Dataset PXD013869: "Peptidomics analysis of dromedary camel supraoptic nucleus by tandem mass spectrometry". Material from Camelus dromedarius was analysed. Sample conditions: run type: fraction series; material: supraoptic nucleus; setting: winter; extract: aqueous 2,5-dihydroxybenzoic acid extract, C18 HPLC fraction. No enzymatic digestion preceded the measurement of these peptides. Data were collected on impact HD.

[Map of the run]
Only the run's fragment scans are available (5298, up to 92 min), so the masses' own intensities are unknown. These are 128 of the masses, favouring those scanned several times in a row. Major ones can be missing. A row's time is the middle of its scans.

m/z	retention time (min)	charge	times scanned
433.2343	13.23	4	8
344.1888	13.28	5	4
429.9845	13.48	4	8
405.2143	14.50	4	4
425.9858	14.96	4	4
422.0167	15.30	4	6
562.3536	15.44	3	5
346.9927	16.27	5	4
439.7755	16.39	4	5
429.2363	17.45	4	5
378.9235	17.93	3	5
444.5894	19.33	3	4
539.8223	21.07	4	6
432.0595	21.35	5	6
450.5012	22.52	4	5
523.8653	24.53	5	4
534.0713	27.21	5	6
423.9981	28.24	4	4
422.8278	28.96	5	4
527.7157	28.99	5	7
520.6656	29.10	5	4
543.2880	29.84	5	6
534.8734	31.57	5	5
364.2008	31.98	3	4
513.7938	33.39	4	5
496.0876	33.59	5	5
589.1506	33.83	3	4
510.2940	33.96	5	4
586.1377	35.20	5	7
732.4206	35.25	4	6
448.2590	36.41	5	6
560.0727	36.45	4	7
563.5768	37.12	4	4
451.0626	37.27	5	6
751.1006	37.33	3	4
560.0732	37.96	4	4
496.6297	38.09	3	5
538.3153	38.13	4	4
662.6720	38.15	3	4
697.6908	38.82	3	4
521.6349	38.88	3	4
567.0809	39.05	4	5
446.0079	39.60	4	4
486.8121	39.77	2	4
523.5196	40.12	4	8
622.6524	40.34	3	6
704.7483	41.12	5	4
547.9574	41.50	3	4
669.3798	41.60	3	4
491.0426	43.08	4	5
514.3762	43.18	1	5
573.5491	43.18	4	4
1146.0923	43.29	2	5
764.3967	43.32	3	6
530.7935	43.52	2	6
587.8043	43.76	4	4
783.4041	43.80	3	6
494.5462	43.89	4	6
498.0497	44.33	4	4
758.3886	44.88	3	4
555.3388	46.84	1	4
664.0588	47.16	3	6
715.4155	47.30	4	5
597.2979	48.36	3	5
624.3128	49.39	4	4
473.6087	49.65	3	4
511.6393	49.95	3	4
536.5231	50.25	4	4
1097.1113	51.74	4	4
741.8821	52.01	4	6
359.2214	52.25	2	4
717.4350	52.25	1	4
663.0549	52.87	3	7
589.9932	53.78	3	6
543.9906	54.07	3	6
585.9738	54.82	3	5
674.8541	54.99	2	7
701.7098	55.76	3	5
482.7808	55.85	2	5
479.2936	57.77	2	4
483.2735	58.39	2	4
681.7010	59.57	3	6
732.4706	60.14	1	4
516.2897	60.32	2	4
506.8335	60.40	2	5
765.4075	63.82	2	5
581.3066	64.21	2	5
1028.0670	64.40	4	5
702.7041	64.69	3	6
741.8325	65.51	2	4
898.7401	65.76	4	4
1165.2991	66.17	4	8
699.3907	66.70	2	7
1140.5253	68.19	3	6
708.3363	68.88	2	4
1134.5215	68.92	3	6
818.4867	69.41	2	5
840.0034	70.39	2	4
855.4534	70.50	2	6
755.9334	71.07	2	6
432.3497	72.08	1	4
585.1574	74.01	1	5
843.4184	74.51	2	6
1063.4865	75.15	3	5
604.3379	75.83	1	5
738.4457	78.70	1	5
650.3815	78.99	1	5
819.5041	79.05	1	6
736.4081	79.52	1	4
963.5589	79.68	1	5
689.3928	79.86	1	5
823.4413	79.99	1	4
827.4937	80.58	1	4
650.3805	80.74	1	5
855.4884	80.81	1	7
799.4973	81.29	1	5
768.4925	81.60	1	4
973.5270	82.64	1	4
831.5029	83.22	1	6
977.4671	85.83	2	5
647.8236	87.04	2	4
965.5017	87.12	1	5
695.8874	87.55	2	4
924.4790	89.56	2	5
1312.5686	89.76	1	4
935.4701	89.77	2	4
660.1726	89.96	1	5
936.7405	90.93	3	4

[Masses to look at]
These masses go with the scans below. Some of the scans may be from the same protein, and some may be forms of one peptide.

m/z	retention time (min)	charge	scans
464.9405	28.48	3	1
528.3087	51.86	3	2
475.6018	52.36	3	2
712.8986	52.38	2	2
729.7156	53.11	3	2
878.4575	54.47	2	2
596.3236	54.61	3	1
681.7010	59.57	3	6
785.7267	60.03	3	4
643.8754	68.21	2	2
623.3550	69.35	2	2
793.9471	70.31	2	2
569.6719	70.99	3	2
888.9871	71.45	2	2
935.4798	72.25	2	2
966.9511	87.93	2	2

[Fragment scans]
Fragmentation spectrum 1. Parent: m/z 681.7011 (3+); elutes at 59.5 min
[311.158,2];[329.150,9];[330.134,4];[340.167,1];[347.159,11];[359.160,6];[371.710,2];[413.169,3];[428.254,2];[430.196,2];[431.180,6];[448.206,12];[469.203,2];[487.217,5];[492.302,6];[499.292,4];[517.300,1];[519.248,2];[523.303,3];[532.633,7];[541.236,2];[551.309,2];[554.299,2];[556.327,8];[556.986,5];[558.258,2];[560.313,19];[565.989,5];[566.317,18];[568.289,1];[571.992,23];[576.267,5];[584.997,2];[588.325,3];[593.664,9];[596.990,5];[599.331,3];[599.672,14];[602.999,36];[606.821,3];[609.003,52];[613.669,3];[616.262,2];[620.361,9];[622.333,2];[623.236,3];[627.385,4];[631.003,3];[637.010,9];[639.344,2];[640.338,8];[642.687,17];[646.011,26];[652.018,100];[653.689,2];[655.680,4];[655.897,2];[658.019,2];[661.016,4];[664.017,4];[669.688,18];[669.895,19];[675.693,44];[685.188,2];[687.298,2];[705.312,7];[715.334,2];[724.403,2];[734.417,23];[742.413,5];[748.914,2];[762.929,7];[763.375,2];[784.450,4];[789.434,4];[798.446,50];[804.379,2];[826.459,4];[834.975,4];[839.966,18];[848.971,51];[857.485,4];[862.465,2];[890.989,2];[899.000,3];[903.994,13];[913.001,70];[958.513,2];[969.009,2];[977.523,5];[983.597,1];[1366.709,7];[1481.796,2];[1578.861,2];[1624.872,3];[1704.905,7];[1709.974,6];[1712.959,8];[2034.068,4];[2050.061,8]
What each peak is: y3 347.159, y4 448.206, y5 519.248, y6 576.267, y7 705.312, y8 804.379, b5 499.292, b6 627.385, b7 742.413, b7++ 371.710, b8++ 428.254, b9 983.597, b9++ 492.302, b10++ 556.327, b11++ 620.361, b12++ 669.895, b13++ 734.417, b14++ 762.929, b15++ 798.446, b16++ 848.971, b17++ 913.001, b18++ 977.523, y3-H2O 329.150, y3-NH3 330.134, y4-H2O 430.196, y4-NH3 431.180, y6-H2O 558.258, y7-H2O 687.298, b7-H2O 724.403, b15-NH3 1578.861, b15-H2O++ 789.434, b16-H2O++ 839.966, b17-H2O++ 903.994, b18-NH3++ 969.009, precursor-H2O+++ 675.693, internal-TQE 359.160
What it could be:
  [Acetyl]-ASKGLKDLKQQVEGATQEA	45%
  ASK[Acetyl]GLKDLKQQVEGATQEA	40%
  ASKGLK[Acetyl]DLKQQVEGATQEA	10%
The peaks do not settle the modification site.
Protein: Adipogenesis regulatory factor (Cadr_000009002, A0A5N4DJ89)

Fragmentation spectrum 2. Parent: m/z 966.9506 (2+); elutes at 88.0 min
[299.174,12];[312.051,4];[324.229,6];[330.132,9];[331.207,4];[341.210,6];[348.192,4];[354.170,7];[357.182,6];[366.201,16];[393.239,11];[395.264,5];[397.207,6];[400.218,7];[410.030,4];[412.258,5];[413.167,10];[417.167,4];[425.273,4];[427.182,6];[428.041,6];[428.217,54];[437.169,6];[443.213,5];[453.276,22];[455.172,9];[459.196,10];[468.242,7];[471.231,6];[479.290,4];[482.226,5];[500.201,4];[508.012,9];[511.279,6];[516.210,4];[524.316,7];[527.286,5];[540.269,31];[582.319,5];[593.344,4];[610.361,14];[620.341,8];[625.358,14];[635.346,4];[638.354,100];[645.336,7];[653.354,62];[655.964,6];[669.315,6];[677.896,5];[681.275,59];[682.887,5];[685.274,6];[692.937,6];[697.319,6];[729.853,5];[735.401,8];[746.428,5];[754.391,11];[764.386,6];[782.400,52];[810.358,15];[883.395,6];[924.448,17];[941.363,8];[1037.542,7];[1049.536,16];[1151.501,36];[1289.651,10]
What each peak is: y6 681.275, y8 941.363, y10 1151.501, b3 330.132, b4 427.182, b5 540.269, b6 653.354, b7 782.400, y4-H2O 437.169, b6-H2O 635.346, b7-H2O 764.386, a6 625.358, internal-PLI 324.229, internal-EPEG 413.167, internal-EPLI 453.276, internal-EPLM 471.231, internal-PEGES 500.201
What it could be:
  AEEPLIEPLMEPEGESY	99%
Protein: Beta-synuclein (Cadr_000025806, A0A5N4CLT3)

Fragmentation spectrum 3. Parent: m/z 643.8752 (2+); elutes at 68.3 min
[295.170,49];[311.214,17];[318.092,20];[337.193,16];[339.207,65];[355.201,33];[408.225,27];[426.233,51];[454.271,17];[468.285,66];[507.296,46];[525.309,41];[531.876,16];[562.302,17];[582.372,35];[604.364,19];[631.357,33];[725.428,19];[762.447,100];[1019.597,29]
What each peak is: y2 295.170, y6 762.447, y9 1019.597, b4 339.207, b5 426.233, b6 525.309, b5-H2O 408.225, b6-H2O 507.296, b7-H2O 604.364, a4 311.214, internal-PKE-H2O 337.193, internal-PKE 355.201, internal-VPKE 454.271, internal-PKEL 468.285, internal-PKELY 631.357
What it could be:
  PAVASVPKELYL	90%
Protein: Ubiquitin carboxyl-terminal hydrolase 8 (Cadr_000005357, A0A5N4E4B2)

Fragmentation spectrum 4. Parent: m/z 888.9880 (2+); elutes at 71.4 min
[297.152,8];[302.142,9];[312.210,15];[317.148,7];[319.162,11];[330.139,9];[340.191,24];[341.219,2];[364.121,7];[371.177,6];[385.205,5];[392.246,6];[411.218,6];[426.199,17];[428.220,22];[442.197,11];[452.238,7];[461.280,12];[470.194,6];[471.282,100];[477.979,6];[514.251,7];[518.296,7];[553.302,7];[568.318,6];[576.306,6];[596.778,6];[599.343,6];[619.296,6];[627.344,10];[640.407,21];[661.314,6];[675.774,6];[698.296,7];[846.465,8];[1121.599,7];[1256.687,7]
What each peak is: y4 471.282, y5 599.343, b4 461.280, b5 518.296, b8 846.465, b10 1121.599
What it could be:
  IIYAGEKAQFGQPEIL	90%
Protein: Enoyl-CoA hydratase, mitochondrial (Cadr_000009824, A0A5N4DKD0)

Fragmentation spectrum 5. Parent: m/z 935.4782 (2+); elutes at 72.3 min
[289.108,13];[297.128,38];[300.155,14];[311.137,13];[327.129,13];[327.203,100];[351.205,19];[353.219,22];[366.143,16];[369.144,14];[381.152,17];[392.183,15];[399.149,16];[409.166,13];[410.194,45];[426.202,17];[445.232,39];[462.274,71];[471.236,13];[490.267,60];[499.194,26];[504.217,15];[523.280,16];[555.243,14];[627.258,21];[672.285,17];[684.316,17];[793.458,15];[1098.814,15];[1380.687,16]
What each peak is: y3 410.194, y4 523.280, y11 1380.687, b3 327.203, b4 490.267, y3-H2O 392.183, a4 462.274
What it could be:
  LVNYPEPYRSQILDY	90%
Protein: Galactocerebrosidase (Cadr_000006323, A0A5N4E434)

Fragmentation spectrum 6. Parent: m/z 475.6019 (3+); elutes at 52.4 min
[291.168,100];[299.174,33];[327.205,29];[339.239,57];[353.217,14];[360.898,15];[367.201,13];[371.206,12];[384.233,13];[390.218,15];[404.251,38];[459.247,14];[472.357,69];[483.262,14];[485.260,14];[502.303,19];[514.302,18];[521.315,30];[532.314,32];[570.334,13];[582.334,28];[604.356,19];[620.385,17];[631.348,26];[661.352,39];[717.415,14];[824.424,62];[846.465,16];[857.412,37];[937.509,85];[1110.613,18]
What each peak is: y3 291.168, y4 404.251, y5 532.314, y6 661.352, y7 824.424, y8 937.509, y5-H2O 514.302, internal-PKL 339.239, internal-PKLY 502.303, internal-PKLYE 631.348
What it could be:
  YVPKLYEQLSGK	99%
Protein: Phosphatidylethanolamine-binding protein 1 (Cadr_000028068, A0A5N4C8W3)

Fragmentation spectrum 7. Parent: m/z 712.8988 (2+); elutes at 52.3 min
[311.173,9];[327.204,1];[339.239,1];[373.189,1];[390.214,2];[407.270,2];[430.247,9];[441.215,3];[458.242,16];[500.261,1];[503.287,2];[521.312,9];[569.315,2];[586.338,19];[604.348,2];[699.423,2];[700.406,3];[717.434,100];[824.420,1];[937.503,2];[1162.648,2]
What each peak is: y7 824.420, y8 937.503, y10 1162.648
What it could be:
  YVPKLYEQLSGK	90%
Protein: Phosphatidylethanolamine-binding protein 1 (Cadr_000028068, A0A5N4C8W3)

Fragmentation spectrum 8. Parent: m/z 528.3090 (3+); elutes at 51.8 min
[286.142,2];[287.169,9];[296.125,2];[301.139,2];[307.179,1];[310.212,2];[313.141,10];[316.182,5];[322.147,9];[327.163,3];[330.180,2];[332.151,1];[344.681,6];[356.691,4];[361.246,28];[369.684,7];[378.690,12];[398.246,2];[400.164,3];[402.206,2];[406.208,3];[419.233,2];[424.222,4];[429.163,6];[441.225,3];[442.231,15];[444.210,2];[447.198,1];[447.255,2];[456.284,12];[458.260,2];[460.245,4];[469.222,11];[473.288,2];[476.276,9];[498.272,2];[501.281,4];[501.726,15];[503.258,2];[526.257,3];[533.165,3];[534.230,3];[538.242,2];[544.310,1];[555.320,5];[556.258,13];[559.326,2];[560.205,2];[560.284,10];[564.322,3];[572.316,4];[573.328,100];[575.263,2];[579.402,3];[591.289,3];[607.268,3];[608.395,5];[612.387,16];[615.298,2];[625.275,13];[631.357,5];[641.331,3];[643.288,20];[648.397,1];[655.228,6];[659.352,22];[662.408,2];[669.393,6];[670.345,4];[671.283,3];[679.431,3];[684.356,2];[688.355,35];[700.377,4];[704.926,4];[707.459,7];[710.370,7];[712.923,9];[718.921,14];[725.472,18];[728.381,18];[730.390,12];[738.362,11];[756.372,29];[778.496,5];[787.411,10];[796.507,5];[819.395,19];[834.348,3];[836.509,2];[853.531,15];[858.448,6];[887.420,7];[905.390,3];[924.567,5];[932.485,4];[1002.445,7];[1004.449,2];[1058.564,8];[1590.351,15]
What each peak is: y4 456.284, y5 612.387, y6 725.472, y7 796.507, y8 853.531, y9 924.567, y13++ 662.408, y14++ 712.923, b5 503.258, b6 560.284, b7 659.352, b7++ 330.180, b8 730.390, b9 787.411, b10 858.448, b12++ 564.322, b14++ 669.393, b15++ 718.921, y8-NH3 836.509, b8-H2O++ 356.691, b12-H2O++ 555.320, a7 631.357, internal-PLV 310.212
What it could be:
  SATSRGVAGALRPLVQ	99%
Protein: Cytochrome b-c1 complex subunit Rieske, mitochondrial (Cadr_000011449, A0A5N4DV04)

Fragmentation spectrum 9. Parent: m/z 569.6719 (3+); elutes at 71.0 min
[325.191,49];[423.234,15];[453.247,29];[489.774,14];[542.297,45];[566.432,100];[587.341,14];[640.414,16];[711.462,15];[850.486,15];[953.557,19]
What each peak is: y5 542.297, b6 640.414, b7 711.462, b10 953.557, internal-PNIQ 453.247
What it could be:
  LGRVTIAQGGVLPNIQA	90%
Protein: Histone H2A (Cadr_000005098, A0A5N4ECK2)

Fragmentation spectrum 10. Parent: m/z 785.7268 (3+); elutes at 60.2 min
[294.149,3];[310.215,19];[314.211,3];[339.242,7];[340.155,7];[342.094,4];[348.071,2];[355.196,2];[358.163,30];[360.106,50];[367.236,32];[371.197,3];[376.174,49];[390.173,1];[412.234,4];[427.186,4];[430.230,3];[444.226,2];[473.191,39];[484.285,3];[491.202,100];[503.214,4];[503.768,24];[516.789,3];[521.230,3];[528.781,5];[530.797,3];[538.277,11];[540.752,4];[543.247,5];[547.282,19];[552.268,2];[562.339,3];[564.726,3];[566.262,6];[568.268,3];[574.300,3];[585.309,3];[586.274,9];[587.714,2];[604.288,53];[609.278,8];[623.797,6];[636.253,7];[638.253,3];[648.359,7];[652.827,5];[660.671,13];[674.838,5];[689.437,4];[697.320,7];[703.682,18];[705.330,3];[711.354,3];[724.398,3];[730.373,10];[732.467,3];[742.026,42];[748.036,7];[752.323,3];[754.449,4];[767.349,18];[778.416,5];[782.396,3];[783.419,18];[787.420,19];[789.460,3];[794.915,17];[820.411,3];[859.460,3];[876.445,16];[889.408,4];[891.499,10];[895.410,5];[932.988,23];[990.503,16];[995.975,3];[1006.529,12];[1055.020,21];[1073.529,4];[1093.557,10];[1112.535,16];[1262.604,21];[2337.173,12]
What each peak is: y3 376.174, y4 491.202, y5 604.288, y6 767.349, y7 895.410, y10 1262.604, b3 310.215, b4 367.236, b7 689.437, b9 891.499, b10 1006.529, b10++ 503.768, b11 1093.557, b11++ 547.282, b13++ 652.827, b15++ 794.915, b16++ 876.445, b17++ 932.988, b18++ 990.503, b19++ 1055.020, b20++ 1112.535, y3-H2O 358.163, y4-H2O 473.191, y5-H2O 586.274, y15-NH3++ 889.408, b11-H2O++ 538.277, a4 339.242, internal-DED-H2O 342.094, internal-DED 360.106, internal-YLDE 521.230, internal-PKSDD 543.247
What it could be:
  LPVGPPKSDDSPNRQYLDEDL	99%
Protein: Secretogranin-2 (Cadr_000007419, A0A5N4E709)

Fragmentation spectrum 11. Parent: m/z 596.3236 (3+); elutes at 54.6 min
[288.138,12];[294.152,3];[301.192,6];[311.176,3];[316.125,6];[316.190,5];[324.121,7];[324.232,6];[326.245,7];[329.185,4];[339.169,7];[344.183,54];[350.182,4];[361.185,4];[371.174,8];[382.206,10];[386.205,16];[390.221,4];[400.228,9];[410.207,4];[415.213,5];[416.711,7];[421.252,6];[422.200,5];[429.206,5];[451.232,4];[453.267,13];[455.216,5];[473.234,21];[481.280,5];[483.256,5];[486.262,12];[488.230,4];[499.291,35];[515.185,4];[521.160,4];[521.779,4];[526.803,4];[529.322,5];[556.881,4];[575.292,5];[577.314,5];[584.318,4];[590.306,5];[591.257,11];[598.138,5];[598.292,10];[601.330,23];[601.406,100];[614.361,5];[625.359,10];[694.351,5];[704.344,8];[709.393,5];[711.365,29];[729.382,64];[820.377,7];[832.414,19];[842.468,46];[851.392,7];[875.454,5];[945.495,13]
What each peak is: y3 344.183, y4 473.234, y5 601.330, y6 729.382, y7 842.468, b5 590.306, b6 704.344, b7 832.414, b7++ 416.711, b8 945.495, y4-H2O 455.216, y6-H2O 711.365, b3-H2O 288.138, internal-QKE 386.205, internal-QKEP 483.256, internal-LQKE 499.291
What it could be:
  ASFQRNQLLQKEPDL	99%
Protein: Secretogranin-2 (Cadr_000007419, A0A5N4E709)

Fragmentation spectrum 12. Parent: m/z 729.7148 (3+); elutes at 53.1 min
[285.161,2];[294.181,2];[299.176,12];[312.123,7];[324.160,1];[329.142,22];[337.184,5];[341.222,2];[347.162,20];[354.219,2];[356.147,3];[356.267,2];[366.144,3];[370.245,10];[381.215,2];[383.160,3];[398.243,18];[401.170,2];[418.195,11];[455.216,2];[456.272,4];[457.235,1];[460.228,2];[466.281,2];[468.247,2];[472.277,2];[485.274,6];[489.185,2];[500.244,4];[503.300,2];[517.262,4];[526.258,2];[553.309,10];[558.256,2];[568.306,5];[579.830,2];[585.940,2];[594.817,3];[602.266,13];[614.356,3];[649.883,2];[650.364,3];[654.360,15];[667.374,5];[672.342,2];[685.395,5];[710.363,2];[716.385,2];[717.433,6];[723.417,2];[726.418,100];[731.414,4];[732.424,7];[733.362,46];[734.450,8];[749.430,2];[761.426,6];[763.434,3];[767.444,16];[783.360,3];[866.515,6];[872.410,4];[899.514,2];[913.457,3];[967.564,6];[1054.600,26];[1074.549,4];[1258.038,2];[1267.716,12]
What each peak is: y3 347.162, y4 418.195, y5 517.262, y8 872.410, b3 356.267, b5 614.356, b6 761.426, b6++ 381.215, b9 1074.549, y3-H2O 329.142, y4-NH3 401.170, y5-NH3 500.244
What it could be:
  VKKEEFPTDLKPEEVAQEA	90%
Protein: Beta-synuclein (Cadr_000025806, A0A5N4CLT3)

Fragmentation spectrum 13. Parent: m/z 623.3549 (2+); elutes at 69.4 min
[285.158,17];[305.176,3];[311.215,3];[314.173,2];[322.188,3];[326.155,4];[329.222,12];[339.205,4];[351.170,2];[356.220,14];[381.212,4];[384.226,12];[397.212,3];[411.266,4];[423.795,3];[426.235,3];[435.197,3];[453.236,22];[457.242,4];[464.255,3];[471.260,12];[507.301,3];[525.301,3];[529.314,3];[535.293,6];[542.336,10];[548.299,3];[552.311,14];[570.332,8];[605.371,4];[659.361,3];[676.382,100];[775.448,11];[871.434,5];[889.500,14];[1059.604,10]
What each peak is: y2 322.188, y6 676.382, y7 775.448, y8 889.500, y10 1059.604, b5 471.260, b6 570.332, y6-NH3 659.361, b4-H2O 339.205, b6-H2O 552.311, a6 542.336, internal-GLN 285.158, internal-VGLN 384.226
What it could be:
  SVGLNVPASVRF	90%
Protein: Cytochrome b-c1 complex subunit Rieske, mitochondrial (Cadr_000011449, A0A5N4DV04)

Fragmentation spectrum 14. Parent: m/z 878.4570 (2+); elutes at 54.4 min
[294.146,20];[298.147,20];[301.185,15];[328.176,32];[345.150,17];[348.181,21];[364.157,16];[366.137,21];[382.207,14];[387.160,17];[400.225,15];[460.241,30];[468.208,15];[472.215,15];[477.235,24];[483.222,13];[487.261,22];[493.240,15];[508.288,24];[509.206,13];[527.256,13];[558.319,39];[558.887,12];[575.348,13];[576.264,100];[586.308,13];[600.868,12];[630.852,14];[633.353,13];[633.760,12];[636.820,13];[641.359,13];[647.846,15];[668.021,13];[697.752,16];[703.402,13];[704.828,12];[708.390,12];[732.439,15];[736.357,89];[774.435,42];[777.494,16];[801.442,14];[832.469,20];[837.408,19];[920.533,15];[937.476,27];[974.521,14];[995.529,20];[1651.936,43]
What each peak is: y3 348.181, y7 736.357, y8 837.408, b3 364.157, b4 477.235, b5 633.353, b7 832.469
What it could be:
  YAELRAKSTPSGFTLD	90%
Protein: Creatine kinase B-type (Cadr_000006514, A0A5N4E2R9)

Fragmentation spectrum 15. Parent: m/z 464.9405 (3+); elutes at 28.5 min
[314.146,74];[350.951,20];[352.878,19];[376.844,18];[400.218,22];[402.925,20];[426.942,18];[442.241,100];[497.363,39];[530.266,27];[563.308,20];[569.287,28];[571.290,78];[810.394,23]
What each peak is: y3 314.146, y4 442.241, y5 571.290, b4 497.363
What it could be:
  VRKLPDLEKTGH	90%
Protein: Golgi-resident adenosine 3',5'-bisphosphate 3'-phosphatase (Cadr_000027413, A0A5N4CDG0)

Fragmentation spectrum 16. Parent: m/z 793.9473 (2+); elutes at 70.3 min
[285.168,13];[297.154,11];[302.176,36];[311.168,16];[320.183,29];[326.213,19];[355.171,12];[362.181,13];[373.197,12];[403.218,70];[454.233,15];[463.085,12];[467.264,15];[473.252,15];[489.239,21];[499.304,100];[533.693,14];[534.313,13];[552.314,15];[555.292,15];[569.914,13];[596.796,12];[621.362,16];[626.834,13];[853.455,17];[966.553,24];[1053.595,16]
What each peak is: y3 320.183, y5 534.313, b2 285.168, b4 499.304, b7 853.455, b8 966.553, y3-H2O 302.176, internal-TLST 403.218
What it could be:
  RQLTPEQLSTLSTL	90%
Protein: Receptor-type tyrosine-protein phosphatase-like N (Cadr_000007384, A0A5N4E784)

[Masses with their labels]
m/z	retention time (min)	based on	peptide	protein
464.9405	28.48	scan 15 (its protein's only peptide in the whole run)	VRKLPDLEKTGH	Golgi-resident adenosine 3',5'-bisphosphate 3'-phosphatase (A0A5N4CDG0) (rests on one peptide)
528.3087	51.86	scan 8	SATSRGVAGALRPLVQ	Cytochrome b-c1 complex subunit Rieske, mitochondrial (A0A5N4DV04)
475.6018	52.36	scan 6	YVPKLYEQLSGK	Phosphatidylethanolamine-binding protein 1 (A0A5N4C8W3)
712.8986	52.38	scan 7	YVPKLYEQLSGK	Phosphatidylethanolamine-binding protein 1 (A0A5N4C8W3)
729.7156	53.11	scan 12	VKKEEFPTDLKPEEVAQEA	Beta-synuclein (A0A5N4CLT3)
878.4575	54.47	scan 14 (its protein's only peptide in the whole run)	YAELRAKSTPSGFTLD	Creatine kinase B-type (A0A5N4E2R9) (rests on one peptide)
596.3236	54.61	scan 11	ASFQRNQLLQKEPDL	Secretogranin-2 (A0A5N4E709)
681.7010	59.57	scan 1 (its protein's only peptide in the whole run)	[Acetyl]-ASKGLKDLKQQVEGATQEA (site uncertain)	Adipogenesis regulatory factor (A0A5N4DJ89) (rests on one peptide)
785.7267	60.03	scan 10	LPVGPPKSDDSPNRQYLDEDL	Secretogranin-2 (A0A5N4E709)
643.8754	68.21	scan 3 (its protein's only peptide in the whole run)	PAVASVPKELYL	Ubiquitin carboxyl-terminal hydrolase 8 (A0A5N4E4B2) (rests on one peptide)
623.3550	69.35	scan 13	SVGLNVPASVRF	Cytochrome b-c1 complex subunit Rieske, mitochondrial (A0A5N4DV04)
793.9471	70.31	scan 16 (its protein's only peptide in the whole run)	RQLTPEQLSTLSTL	Receptor-type tyrosine-protein phosphatase-like N (A0A5N4E784) (rests on one peptide)
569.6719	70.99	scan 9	LGRVTIAQGGVLPNIQA	Histone H2A (A0A5N4ECK2)
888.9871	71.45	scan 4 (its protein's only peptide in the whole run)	IIYAGEKAQFGQPEIL	Enoyl-CoA hydratase, mitochondrial (A0A5N4DKD0) (rests on one peptide)
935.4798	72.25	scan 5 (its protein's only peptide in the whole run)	LVNYPEPYRSQILDY	Galactocerebrosidase (A0A5N4E434) (rests on one peptide)
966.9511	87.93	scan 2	AEEPLIEPLMEPEGESY	Beta-synuclein (A0A5N4CLT3)

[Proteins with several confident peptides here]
- Scans 2 and 12: 2 peptides of Beta-synuclein (Cadr_000025806, A0A5N4CLT3). These scans cover residues 70-105 of its 120 residues.
- Scans 8 and 13: 2 peptides of Cytochrome b-c1 complex subunit Rieske, mitochondrial (Cadr_000011449, A0A5N4DV04). These scans cover residues 16-31 and 67-78 of its 274 residues.
- Scans 10 and 11: 2 peptides of Secretogranin-2 (Cadr_000007419, A0A5N4E709). These scans cover residues 28-42 and 571-591 of its 619 residues.